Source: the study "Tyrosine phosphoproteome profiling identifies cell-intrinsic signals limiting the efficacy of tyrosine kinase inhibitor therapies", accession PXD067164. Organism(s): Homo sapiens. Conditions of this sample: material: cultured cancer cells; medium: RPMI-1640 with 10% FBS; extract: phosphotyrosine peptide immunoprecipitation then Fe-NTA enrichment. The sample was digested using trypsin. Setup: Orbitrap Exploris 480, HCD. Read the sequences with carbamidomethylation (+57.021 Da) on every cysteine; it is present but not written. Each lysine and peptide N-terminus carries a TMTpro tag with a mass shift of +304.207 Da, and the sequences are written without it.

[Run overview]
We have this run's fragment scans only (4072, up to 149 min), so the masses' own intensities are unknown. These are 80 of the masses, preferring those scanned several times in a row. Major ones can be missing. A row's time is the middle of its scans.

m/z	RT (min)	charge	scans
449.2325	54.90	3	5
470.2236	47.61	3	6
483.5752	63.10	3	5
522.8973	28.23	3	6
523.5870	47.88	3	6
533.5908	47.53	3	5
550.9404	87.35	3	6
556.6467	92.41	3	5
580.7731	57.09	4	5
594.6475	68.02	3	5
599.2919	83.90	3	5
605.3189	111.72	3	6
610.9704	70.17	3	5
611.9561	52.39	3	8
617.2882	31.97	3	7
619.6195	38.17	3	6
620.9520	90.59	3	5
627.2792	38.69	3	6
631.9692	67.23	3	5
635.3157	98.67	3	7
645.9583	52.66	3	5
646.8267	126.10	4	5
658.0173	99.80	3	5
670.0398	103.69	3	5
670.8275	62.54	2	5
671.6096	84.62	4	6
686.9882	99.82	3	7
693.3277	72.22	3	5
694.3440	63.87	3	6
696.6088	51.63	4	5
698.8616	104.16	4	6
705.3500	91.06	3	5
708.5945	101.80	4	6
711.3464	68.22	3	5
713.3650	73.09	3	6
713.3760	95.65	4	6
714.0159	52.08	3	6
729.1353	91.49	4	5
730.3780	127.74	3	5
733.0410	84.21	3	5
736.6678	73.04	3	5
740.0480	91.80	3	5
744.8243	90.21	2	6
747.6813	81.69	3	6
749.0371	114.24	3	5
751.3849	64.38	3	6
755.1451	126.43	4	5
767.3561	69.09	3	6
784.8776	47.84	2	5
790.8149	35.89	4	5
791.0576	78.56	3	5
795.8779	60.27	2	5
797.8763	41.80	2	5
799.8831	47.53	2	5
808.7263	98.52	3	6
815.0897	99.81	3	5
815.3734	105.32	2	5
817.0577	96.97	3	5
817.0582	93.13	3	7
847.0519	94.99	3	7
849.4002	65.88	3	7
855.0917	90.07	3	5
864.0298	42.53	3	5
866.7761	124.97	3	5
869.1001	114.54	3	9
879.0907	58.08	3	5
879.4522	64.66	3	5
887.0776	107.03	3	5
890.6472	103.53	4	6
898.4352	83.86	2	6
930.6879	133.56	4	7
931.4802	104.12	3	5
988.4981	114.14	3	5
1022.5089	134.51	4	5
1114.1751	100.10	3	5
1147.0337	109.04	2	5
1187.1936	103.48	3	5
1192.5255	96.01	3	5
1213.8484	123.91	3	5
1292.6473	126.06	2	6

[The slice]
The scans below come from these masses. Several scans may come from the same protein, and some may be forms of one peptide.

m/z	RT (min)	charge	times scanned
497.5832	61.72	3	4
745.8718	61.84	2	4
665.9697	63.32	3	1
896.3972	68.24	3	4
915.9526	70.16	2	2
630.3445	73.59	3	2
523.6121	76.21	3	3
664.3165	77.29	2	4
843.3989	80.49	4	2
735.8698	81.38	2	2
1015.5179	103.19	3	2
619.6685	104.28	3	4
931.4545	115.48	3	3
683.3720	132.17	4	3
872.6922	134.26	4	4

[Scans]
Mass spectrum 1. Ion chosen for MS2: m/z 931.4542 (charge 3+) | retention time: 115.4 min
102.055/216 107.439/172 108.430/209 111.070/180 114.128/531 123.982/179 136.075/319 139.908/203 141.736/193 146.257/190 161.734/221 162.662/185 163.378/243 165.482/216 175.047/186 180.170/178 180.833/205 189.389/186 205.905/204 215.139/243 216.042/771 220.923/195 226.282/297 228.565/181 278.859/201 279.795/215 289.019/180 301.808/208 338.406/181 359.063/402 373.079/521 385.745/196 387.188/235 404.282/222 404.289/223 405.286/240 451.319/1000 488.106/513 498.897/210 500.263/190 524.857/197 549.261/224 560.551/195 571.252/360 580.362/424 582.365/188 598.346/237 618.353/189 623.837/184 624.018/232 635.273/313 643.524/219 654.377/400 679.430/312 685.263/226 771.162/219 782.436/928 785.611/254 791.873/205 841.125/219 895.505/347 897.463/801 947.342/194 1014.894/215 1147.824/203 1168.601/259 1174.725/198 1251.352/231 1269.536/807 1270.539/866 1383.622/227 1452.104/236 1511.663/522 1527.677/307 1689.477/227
Peptide call: VSYQDY(ph)EIEISDASEVEK (0.99)
Protein: Interferon-induced GTP-binding protein Mx1 (MX1, P20591)
Annotation: 451.319 y1; 782.436 b4; 1270.539 b7 isotope; 1269.536 b7; 897.463 b5; 216.042 Y(ph) immonium; 1511.663 b9; 488.106 int DY(ph)E; 580.362 y2; 654.377 b3; 895.505 y5; 136.075 Y immonium; 679.430 y3; 1168.601 y8; 387.188 int ISDA; 404.282 b1; 102.055 E immonium

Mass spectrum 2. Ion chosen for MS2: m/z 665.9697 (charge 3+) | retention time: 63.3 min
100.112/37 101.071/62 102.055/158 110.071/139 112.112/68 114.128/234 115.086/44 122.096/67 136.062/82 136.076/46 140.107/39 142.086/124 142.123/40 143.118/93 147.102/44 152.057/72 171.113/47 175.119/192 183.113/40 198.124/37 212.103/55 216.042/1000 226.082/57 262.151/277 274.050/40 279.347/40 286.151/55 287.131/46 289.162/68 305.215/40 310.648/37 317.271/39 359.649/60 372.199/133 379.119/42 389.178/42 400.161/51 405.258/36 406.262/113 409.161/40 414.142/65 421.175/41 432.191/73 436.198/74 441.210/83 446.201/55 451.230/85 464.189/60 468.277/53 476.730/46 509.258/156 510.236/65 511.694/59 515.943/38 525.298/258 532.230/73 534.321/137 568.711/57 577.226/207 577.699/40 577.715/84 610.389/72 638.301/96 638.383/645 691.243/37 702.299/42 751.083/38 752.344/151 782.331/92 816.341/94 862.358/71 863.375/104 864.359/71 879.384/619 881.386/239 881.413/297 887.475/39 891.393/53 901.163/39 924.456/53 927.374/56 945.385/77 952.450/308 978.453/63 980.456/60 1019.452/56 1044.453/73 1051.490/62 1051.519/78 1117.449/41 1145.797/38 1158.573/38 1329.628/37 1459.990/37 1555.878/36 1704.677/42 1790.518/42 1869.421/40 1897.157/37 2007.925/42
Peptide call: YGIY(ph)AVENEHM(ox)NR (0.99)
Protein: Vesicle transport through interaction with t-SNAREs homolog 1B (VTI1B, Q9UEU0)
Annotation: 216.042 Y(ph) immonium; 638.383 b3; 952.450 b5; 881.413 b4; 525.298 b2; 881.386 y7-CH4SO; 175.119 y1; 102.055 E immonium; 509.258 y4-CH4SO; 752.344 y6-CH4SO; 110.071 H immonium; 372.199 y3-CH4SO; 638.301 y5-CH4SO; 816.341 y6; 1051.519 b6; 945.385 y7; 436.198 y3; 1044.453 y8; 610.389 a3; 289.162 y2; 414.142 int GIY(ph); 1051.490 y9-CH4SO; 464.189 y7-H2O^2; 980.456 y8-CH4SO; 927.374 y7-H2O; 468.277 b1; 924.456 a5; 400.161 y6-NH3^2; 287.131 y4^2; 136.076 Y immonium; 702.299 y5; 305.215 whole tag

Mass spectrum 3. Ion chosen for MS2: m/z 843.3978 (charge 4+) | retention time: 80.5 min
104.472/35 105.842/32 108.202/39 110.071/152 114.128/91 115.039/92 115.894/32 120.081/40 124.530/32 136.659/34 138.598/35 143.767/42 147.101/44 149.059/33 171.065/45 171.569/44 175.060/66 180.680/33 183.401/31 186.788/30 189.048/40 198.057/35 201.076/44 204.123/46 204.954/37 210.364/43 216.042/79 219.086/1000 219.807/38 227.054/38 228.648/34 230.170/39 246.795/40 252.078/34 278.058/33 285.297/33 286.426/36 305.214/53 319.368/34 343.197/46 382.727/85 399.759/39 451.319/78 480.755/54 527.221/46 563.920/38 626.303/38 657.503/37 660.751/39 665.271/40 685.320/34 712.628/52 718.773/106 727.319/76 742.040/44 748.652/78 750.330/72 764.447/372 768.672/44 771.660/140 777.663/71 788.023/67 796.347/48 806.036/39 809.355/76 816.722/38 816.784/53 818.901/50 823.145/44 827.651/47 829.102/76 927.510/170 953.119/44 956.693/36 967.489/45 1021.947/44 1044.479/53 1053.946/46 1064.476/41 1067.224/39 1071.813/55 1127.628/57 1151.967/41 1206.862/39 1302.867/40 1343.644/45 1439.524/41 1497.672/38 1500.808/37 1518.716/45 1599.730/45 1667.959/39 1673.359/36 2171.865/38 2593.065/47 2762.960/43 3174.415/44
Peptide call: NM(ox)DDY(ph)EDFDEKHSIYPSEK (0.90)
Protein: G-protein coupled receptor-associated protein LMBRD2 (LMBRD2, Q68DH5)
Annotation: 764.447 y4; 927.510 y5; 110.071 H immonium; 382.727 y4^2; 216.042 Y(ph) immonium; 451.319 y1; 748.652 b12^3; 777.663 b13^3; 1127.628 y7; 305.214 whole tag; 818.901 precursor-H3PO4^4; 796.347 b4; 1053.946 b11^2; 120.081 F immonium

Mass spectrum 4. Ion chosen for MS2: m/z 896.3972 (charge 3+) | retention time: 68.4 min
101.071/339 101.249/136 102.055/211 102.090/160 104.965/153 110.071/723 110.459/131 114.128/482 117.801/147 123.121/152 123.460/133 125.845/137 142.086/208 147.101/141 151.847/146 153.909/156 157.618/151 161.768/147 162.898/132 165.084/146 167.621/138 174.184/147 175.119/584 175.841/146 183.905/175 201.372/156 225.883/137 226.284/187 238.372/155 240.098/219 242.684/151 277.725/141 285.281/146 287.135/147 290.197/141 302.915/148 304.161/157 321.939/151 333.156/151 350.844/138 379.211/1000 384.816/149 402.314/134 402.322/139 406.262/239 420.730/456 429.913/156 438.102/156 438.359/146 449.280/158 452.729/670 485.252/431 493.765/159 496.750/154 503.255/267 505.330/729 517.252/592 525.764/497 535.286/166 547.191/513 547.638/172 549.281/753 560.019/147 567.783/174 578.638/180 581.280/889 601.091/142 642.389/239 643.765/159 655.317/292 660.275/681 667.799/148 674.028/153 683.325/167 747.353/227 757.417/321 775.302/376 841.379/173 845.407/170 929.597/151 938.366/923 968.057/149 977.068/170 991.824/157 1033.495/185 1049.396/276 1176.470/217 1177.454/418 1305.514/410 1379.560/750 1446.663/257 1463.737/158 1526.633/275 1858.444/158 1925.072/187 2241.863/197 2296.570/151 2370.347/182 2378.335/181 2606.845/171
Peptide call: TVHDM(ox)EQFGQQQYDIY(ph)ER (0.99)
Protein: Plakophilin-4 (PKP4, Q99569)
Annotation: 379.211 b4^2; 938.366 y6; 581.280 b7^2; 1379.560 y10; 505.330 b2; 110.071 H immonium; 660.275 y4; 452.729 b5^2; 517.252 b6^2; 175.119 y1; 547.191 y3; 1177.454 y8-NH3; 1305.514 y9-NH3; 775.302 y5; 101.071 Q immonium; 757.417 b4; 1049.396 y7-NH3; 1526.633 y11; 642.389 b3; 406.262 b1; 747.353 b10^2; 1176.470 y8-H2O; 102.055 E immonium; 1033.495 b6; 683.325 b9^2; 304.161 y2; 333.156 int QFG; 287.135 y2-NH3

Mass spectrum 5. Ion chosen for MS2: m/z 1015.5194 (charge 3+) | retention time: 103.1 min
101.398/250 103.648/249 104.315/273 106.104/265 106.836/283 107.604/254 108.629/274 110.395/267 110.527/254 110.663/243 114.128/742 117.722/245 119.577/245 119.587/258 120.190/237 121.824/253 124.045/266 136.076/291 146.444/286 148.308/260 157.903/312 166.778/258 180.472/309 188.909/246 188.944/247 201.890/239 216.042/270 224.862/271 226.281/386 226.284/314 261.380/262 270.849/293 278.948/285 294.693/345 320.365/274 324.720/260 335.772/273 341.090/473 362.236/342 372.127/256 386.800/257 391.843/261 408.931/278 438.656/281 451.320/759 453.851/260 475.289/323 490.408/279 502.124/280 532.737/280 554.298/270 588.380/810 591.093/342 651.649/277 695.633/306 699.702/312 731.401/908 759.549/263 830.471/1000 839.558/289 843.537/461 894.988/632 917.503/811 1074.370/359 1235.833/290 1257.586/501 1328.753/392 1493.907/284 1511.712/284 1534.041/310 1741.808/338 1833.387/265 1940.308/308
Peptide call: GGPGSAVSPY(ph)PTFNPSSDVAALHK (0.90)
Protein: Annexin A1 (ANXA1, P04083)
Annotation: 830.471 b7; 731.401 b6; 917.503 b8; 588.380 y2; 451.320 y1; 1257.586 b10; 843.537 y5; 1328.753 y10; 294.693 y2^2; 362.236 b1; 136.076 Y immonium; 216.042 Y(ph) immonium

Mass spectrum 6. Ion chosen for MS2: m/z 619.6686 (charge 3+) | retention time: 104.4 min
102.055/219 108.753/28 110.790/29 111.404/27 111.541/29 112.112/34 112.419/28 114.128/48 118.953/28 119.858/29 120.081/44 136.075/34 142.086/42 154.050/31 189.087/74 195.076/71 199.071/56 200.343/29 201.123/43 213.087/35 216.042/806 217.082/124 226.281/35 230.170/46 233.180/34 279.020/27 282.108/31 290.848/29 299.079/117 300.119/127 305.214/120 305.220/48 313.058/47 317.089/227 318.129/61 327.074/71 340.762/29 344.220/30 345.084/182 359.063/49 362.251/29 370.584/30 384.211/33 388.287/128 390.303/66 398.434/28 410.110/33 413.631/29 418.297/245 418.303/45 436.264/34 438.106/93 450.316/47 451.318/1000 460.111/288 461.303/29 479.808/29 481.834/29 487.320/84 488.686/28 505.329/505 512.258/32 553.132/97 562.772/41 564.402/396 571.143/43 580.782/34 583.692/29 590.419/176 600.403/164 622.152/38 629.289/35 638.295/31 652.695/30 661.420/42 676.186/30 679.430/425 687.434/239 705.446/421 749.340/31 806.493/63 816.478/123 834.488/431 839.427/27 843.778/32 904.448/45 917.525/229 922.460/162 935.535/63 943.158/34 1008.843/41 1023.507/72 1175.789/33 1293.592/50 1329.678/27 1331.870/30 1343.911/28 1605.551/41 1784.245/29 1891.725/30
Peptide call: LSISETY(ph)DLK (0.99)
Protein: Alpha-1-antiproteinase (SERPINA1, P34955, Bos taurus), a common contaminant
Annotation: 451.318 y1; 216.042 Y(ph) immonium; 505.329 b2; 834.488 b5; 679.430 y3; 705.446 b4; 564.402 y2; 460.111 int TY(ph)D; 418.297 b1; 687.434 b4-H2O; 917.525 b6-H2O; 317.089 int TY(ph)-CO; 102.055 E immonium; 345.084 int TY(ph); 590.419 a3; 600.403 b3-H2O; 922.460 y4; 300.119 int SET-H2O; 217.082 int SE; 816.478 b5-H2O; 305.214 whole tag; 487.320 b2-H2O; 189.087 int SE-CO; 1023.507 y5; 327.074 int TY(ph)-H2O; 390.303 a1; 806.493 a5; 935.535 b6; 318.129 int SET; 199.071 int SE-H2O; 1293.592 b8; 359.063 int Y(ph)D; 904.448 y4-H2O; 201.123 int SI; 661.420 y3-H2O; 136.075 Y immonium; 512.258 y5^2

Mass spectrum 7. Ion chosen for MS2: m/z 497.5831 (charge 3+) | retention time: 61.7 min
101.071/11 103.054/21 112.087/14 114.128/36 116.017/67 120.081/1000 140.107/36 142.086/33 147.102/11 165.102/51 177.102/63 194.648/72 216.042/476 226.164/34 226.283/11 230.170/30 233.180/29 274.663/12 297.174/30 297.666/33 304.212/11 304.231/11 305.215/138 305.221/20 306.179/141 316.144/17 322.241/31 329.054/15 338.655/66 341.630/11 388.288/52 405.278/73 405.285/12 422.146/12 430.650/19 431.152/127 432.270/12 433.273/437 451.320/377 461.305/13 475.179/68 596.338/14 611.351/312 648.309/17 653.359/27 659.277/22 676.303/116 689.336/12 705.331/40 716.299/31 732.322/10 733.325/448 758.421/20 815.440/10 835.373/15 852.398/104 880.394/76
Peptide call: QY(ph)NLQERR (0.60)
Protein: Putative uncharacterized protein MYH16 (MYH16, Q9H6N6), if the peptide is right
Annotation: 216.042 Y(ph) immonium; 433.273 b1; 305.215 whole tag; 676.303 b2; 405.278 a1; 659.277 b2-NH3; 648.309 a2; 112.087 R-NH3 immonium; 101.071 Q immonium; 815.440 y6

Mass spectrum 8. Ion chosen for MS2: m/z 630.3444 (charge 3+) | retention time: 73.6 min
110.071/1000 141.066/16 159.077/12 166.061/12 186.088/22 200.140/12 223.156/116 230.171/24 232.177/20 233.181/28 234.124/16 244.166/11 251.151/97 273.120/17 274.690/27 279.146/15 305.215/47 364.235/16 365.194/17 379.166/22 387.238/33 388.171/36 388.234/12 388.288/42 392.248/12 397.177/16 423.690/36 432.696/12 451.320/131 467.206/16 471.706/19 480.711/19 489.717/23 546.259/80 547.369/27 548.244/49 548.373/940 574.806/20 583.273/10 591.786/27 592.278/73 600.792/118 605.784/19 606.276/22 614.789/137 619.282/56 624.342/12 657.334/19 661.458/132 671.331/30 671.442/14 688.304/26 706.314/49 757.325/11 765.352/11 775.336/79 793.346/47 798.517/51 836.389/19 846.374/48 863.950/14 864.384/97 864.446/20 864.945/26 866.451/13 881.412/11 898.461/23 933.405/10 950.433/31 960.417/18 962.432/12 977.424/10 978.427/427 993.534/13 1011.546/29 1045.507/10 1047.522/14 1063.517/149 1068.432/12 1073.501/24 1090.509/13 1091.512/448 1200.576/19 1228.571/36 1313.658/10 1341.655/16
Peptide call: Y(ph)ASSANLHLPK (0.99)
Protein: Alpha-1-antiproteinase (SERPINA1, P34955, Bos taurus), a common contaminant
Annotation: 110.071 H immonium; 548.373 y2; 1091.512 b7; 978.427 b6; 1063.517 a7; 614.789 b8^2; 661.458 y3; 451.320 y1; 223.156 int LH-CO; 251.151 int LH; 864.384 b5; 775.336 b4-H2O; 619.282 b2; 798.517 y4; 706.314 b3; 548.244 b1; 846.374 b5-H2O; 793.346 b4; 305.215 whole tag; 1228.571 b8; 950.433 a6; 671.331 b9^2; 274.690 y2^2; 688.304 b3-H2O; 1073.501 b7-H2O; 186.088 int AN; 606.276 b8-NH3^2; 605.784 b8-H2O^2; 836.389 a5; 1200.576 a8; 960.417 b6-H2O; 365.194 int NLH; 273.120 int SAN; 1341.655 b9; 364.235 int LHL; 141.066 int AS-H2O; 159.077 int AS; 624.342 precursor-H2O^3; 765.352 a4; 1313.658 a9

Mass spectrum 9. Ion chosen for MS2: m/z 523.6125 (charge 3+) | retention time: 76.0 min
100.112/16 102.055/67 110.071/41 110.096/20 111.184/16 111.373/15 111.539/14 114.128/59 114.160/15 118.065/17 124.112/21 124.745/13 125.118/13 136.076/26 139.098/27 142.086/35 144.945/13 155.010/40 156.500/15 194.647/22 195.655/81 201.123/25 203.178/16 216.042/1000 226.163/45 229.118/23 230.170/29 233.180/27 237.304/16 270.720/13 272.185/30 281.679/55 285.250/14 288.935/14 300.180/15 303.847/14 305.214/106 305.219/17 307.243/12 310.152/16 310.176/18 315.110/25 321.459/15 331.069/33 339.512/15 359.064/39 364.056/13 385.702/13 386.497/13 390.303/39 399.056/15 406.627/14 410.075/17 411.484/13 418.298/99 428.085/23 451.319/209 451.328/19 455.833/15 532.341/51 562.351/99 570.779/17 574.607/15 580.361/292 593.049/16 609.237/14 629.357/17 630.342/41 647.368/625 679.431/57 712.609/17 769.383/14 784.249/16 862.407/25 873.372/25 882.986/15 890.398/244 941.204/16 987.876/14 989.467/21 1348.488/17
Peptide call: INDY(ph)VEK (0.99)
Protein: Alpha-1-antiproteinase (SERPINA1, P34955, Bos taurus), a common contaminant
Annotation: 216.042 Y(ph) immonium; 647.368 b3; 580.361 y2; 890.398 b4; 451.319 y1; 305.214 whole tag; 418.298 b1; 562.351 y2-H2O; 102.055 E immonium; 679.431 y3; 281.679 y2-H2O^2; 532.341 b2; 226.163 y1^2; 630.342 b3-NH3; 390.303 a1; 359.064 int DY(ph); 331.069 int DY(ph)-CO; 136.076 Y immonium; 201.123 int VE-CO; 873.372 b4-NH3; 862.407 a4; 229.118 int VE; 989.467 b5; 629.357 b3-H2O

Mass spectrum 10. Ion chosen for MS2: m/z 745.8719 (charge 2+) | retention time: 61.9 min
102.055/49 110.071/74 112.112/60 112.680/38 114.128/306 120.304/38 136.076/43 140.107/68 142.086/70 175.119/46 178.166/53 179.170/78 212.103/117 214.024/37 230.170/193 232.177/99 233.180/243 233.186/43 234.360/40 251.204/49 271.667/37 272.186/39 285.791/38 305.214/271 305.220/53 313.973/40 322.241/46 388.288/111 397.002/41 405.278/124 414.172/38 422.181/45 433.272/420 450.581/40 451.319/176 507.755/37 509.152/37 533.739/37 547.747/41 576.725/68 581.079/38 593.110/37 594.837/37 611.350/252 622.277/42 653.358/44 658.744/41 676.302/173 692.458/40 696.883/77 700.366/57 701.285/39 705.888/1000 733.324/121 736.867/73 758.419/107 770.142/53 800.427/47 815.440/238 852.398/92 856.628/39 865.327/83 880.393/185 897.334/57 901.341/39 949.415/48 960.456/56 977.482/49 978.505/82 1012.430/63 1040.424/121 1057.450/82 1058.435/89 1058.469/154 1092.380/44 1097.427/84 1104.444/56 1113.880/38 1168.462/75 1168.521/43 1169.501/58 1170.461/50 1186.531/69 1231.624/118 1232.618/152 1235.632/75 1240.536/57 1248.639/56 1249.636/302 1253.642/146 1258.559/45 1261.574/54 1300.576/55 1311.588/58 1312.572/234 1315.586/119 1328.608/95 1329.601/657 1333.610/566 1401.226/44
Peptide call: QY(ph)NLQERR (0.60)
Protein: Putative uncharacterized protein MYH16 (MYH16, Q9H6N6), if the peptide is right
Annotation: 433.272 b1; 305.214 whole tag; 815.440 y6; 676.302 b2; 1058.469 y7; 405.278 a1; 696.883 precursor-H3PO4^2; 736.867 precursor-H2O^2; 102.055 E immonium; 175.119 y1; 136.076 Y immonium

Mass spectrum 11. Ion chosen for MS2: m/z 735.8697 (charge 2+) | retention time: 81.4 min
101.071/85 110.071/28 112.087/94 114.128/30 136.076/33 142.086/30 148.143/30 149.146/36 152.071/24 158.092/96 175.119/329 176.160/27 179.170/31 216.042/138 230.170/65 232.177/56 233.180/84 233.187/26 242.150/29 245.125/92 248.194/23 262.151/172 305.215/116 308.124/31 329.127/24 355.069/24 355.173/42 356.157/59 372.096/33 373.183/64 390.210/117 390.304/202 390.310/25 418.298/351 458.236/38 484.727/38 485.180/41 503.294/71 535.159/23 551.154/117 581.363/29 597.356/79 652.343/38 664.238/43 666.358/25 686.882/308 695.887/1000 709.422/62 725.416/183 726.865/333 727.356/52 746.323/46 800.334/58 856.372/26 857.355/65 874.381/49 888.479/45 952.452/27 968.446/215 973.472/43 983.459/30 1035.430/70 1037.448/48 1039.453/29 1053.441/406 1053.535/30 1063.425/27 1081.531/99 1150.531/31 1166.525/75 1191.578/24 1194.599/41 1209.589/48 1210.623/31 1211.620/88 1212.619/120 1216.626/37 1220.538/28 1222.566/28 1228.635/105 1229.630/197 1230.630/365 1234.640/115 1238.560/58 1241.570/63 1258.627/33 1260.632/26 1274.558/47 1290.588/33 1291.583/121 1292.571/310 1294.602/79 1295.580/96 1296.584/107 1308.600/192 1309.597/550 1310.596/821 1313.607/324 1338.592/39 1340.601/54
Peptide call: LLST(ph)DASHSR (0.35)
Protein: Collagen alpha-1(XVII) chain (COL17A1, Q9UMD9), if the peptide is right
Annotation: 1053.441 y9; 418.298 b1; 726.865 precursor-H2O^2; 175.119 y1; 686.882 precursor-H3PO4^2; 390.304 a1; 262.151 y2; 305.215 whole tag; 158.092 y1-NH3; 112.087 R-NH3 immonium; 245.125 y2-NH3; 1035.430 y9-H2O; 727.356 precursor-NH3^2; 1209.589 b8; 110.071 H immonium; 1191.578 b8-H2O

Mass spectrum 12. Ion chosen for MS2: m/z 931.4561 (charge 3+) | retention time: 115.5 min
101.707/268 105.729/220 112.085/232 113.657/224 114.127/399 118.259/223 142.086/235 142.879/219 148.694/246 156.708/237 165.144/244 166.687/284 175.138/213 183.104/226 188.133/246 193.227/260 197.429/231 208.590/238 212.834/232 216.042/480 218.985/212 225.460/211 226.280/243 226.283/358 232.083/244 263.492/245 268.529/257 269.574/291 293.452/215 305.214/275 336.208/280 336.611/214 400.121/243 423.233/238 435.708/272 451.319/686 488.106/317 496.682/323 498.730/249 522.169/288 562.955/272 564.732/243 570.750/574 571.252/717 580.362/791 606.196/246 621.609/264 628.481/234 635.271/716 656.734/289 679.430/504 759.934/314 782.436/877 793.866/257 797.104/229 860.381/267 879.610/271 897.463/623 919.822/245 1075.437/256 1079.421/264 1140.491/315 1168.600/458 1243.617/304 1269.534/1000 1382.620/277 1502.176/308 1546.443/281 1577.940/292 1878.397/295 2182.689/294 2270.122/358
The same precursor as scan 1 and at about the same time. Recurring here: scan 1's b4, b5, b7, y1, y2, y3 and y8.
Peptide call: VSYQDY(ph)EIEISDASEVEK (0.99)
Protein: Interferon-induced GTP-binding protein Mx1 (MX1, P20591)
Annotation: 1269.534 b7; 782.436 b4; 580.362 y2; 451.319 y1; 897.463 b5; 679.430 y3; 216.042 Y(ph) immonium; 1168.600 y8; 488.106 int DY(ph)E; 1140.491 b6; 1382.620 b8; 305.214 whole tag

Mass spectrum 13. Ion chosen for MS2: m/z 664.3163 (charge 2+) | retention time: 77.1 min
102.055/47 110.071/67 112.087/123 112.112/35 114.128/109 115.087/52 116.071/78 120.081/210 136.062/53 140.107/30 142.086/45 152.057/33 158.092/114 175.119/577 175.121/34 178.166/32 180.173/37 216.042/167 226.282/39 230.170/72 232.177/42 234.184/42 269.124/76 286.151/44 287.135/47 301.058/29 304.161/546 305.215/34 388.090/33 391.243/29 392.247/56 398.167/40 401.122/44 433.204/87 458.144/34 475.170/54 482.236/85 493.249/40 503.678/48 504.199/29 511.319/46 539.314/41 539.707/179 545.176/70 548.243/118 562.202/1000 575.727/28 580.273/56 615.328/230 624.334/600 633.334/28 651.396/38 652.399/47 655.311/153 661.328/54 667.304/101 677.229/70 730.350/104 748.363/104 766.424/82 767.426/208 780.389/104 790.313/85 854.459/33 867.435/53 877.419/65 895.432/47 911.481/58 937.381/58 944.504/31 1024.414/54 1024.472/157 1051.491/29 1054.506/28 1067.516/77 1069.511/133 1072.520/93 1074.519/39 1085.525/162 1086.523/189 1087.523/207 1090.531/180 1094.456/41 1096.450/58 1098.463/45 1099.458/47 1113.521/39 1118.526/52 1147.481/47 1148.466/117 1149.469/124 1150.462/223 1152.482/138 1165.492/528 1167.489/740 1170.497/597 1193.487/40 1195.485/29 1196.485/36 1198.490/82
Peptide call: Y(ph)ISFEER (0.99)
Protein: Four and a half LIM domains protein 2 (FHL2, Q14192)
Annotation: 175.119 y1; 304.161 y2; 615.328 precursor-H3PO4^2; 120.081 F immonium; 216.042 Y(ph) immonium; 1024.472 b5; 655.311 precursor-H2O^2; 112.087 R-NH3 immonium; 548.243 b1; 158.092 y1-NH3; 748.363 b3; 780.389 y6; 730.350 b3-H2O; 667.304 y5; 433.204 y3; 877.419 b4-H2O; 580.273 y4; 661.328 b2; 867.435 a4; 102.055 E immonium; 287.135 y2-NH3; 895.432 b4; 286.151 y2-H2O; 305.215 whole tag; 633.334 a2

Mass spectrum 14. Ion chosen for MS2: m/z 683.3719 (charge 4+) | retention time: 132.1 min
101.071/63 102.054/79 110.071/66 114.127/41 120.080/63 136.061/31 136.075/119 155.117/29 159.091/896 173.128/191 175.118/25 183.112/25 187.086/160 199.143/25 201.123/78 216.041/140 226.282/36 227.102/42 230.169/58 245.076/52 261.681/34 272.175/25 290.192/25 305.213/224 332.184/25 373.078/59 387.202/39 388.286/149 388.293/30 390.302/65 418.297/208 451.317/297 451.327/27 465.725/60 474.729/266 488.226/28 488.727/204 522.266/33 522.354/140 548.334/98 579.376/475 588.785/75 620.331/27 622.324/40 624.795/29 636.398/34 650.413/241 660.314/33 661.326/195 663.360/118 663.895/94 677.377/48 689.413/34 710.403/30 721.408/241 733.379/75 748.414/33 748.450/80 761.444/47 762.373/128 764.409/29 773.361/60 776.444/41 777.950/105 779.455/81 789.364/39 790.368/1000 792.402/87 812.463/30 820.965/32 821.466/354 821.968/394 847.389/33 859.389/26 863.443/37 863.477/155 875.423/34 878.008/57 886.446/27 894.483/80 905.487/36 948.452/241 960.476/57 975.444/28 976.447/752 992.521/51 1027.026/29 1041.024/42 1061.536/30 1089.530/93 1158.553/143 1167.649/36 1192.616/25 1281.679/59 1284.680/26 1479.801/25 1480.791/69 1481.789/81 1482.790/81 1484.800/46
Peptide call: LY(ph)EWISIDKDEAGAK (0.99)
Protein: Phosphatidylinositol 3,4,5-trisphosphate 5-phosphatase 2 (INPPL1, O15357)
Annotation: 790.368 b3; 159.091 W immonium; 976.447 b4; 579.376 y3; 821.968 y10^2 isotope; 821.466 y10^2; 451.317 y1; 721.408 y8^2; 948.452 a4; 650.413 y4; 305.213 whole tag; 418.297 b1; 661.326 b2; 173.128 int IS-CO; 1158.553 b6-H2O; 522.354 y2; 216.041 Y(ph) immonium; 762.373 a3; 136.075 Y immonium; 663.360 int DKD; 777.950 y9^2; 548.334 int DK; 663.895 y7^2; 1089.530 b5; 792.402 int DKDE; 779.455 y5; 894.483 y6; 748.450 int SIDK; 102.054 E immonium; 201.123 int IS; 390.302 a1; 373.078 int Y(ph)E; 878.008 y11^2; 245.076 int DE; 677.377 int KDE; 761.444 y5-H2O; 1041.024 b11^2; 776.444 int IDKD; 387.202 int WIS; 261.681 y2^2; 748.414 int KDEA; 1061.536 a5; 812.463 y10-H2O^2; 183.112 int IS-H2O; 290.192 y3^2

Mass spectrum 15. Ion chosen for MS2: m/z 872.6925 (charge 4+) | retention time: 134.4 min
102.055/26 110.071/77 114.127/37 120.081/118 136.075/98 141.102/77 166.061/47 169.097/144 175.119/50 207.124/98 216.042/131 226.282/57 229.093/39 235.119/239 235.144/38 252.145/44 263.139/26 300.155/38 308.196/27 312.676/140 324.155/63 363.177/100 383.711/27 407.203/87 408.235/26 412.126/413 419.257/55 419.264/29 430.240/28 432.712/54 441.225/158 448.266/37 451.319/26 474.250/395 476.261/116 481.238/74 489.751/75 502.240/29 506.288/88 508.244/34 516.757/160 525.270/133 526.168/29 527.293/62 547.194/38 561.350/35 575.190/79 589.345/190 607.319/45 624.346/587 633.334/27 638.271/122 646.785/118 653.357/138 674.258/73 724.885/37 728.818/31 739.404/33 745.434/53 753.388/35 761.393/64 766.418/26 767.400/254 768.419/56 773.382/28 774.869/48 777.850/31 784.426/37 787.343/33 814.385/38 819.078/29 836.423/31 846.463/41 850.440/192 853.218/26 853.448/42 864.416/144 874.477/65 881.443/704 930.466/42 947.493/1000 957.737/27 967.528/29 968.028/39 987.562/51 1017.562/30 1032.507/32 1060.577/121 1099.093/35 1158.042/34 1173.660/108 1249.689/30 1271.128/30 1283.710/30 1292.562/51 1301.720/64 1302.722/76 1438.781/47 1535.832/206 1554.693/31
Peptide call: NSFNNPAY(ph)YVLEGVPHQLLPPEPPSPAR (0.99)
Protein: Phosphatidylinositol 3,4,5-trisphosphate 5-phosphatase 2 (INPPL1, O15357)
Annotation: 947.493 y9; 881.443 b5; 624.346 y6; 412.126 int PAY(ph); 474.250 y9^2; 767.400 b4; 235.119 int PH; 1535.832 y14; 850.440 y8; 589.345 int PHQLL; 864.416 b5-NH3; 169.097 int PA; 312.676 y6^2; 653.357 b3; 216.042 Y(ph) immonium; 1060.577 y10; 120.081 F immonium; 476.261 int PHQL; 1173.660 y11; 363.177 int PHQ; 207.124 int PH-CO; 136.075 Y immonium; 506.288 b2; 575.190 int PAY(ph)Y; 141.102 int PA-CO; 110.071 H immonium; 1302.722 y12 isotope; 674.258 int PAY(ph)YV; 1301.720 y12; 324.155 int PPE; 527.293 y5; 768.419 y14^2; 419.257 b1; 1292.562 b8; 175.119 y1; 1438.781 y13; 607.319 y6-NH3; 853.448 a5; 930.466 y9-NH3; 846.463 y16^2; 229.093 int NN; 968.028 y18^2 isotope; 235.144 int YV-CO; 300.155 int LEG; 753.388 y7; 1158.042 b17^2; 508.244 int PEPPS; 787.343 int PAY(ph)YVL; 739.404 a4; 1032.507 b7-NH3; 1554.693 b10; 1283.710 y12-H2O; 1271.128 b19^2; 967.528 y18^2; 526.168 int NPAY(ph); 430.240 y4; 308.196 int LPP; 102.055 E immonium; 263.139 int YV

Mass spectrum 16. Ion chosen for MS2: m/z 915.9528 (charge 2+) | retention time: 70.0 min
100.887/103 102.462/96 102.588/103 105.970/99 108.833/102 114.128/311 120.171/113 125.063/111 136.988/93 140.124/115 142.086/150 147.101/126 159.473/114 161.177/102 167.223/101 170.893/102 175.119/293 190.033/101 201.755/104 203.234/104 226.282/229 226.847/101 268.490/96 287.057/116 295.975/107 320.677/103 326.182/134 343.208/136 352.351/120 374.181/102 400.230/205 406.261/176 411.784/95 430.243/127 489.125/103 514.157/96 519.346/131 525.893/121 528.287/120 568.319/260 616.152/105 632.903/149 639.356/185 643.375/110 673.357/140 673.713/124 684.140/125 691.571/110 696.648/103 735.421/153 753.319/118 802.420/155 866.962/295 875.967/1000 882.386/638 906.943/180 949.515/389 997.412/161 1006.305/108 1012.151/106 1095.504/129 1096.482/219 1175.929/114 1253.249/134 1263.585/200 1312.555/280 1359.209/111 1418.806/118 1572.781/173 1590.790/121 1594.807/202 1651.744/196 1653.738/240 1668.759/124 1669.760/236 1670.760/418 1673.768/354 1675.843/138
Peptide call: TLSEVDY(ph)APAGPAR (0.99)
Protein: Phosphatidylinositol 3,4,5-trisphosphate 5-phosphatase 2 (INPPL1, O15357)
Annotation: 882.386 y8; 949.515 b6; 866.962 precursor-H3PO4^2; 175.119 y1; 1312.555 y12; 568.319 y6; 1096.482 y10; 400.230 y4; 1263.585 b8; 639.356 y7; 906.943 precursor-H2O^2; 406.261 b1; 997.412 y9; 735.421 b4; 343.208 y3; 326.182 y3-NH3; 519.346 b2

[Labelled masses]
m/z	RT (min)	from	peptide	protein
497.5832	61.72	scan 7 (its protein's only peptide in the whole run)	QY(ph)NLQERR (uncertain)	MYH16, if the peptide is right (rests on one peptide)
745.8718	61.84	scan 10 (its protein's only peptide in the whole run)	QY(ph)NLQERR (uncertain)	MYH16, if the peptide is right (rests on one peptide)
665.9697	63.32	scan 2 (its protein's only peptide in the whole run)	YGIY(ph)AVENEHM(ox)NR	VTI1B (rests on one peptide)
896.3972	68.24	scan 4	TVHDM(ox)EQFGQQQYDIY(ph)ER	PKP4
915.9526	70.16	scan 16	TLSEVDY(ph)APAGPAR	INPPL1
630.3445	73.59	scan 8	Y(ph)ASSANLHLPK	SERPINA1 of Bos taurus, a contaminant
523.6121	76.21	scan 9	INDY(ph)VEK	SERPINA1 of Bos taurus, a contaminant
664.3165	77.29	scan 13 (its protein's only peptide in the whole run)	Y(ph)ISFEER	FHL2 (rests on one peptide)
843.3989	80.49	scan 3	NM(ox)DDY(ph)EDFDEKHSIYPSEK	LMBRD2
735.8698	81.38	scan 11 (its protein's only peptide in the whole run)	LLST(ph)DASHSR (only a guess)	COL17A1, if the peptide is right (rests on one peptide)
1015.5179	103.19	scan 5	GGPGSAVSPY(ph)PTFNPSSDVAALHK	ANXA1
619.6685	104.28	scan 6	LSISETY(ph)DLK	SERPINA1 of Bos taurus, a contaminant
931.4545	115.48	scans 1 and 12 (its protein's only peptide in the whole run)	VSYQDY(ph)EIEISDASEVEK	MX1 (rests on one peptide)
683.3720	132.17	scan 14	LY(ph)EWISIDKDEAGAK	INPPL1
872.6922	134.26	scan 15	NSFNNPAY(ph)YVLEGVPHQLLPPEPPSPAR	INPPL1

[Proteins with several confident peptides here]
- Scans 6, 8 and 9: 3 peptides of Alpha-1-antiproteinase (SERPINA1, P34955, Bos taurus), a common contaminant. These scans cover residues 179-185 and 302-322 of its 416 residues.
- Scans 14, 15 and 16: 3 peptides of Phosphatidylinositol 3,4,5-trisphosphate 5-phosphatase 2 (INPPL1, O15357). These scans cover residues 885-899, 979-1006 and 1129-1142 of its 1258 residues.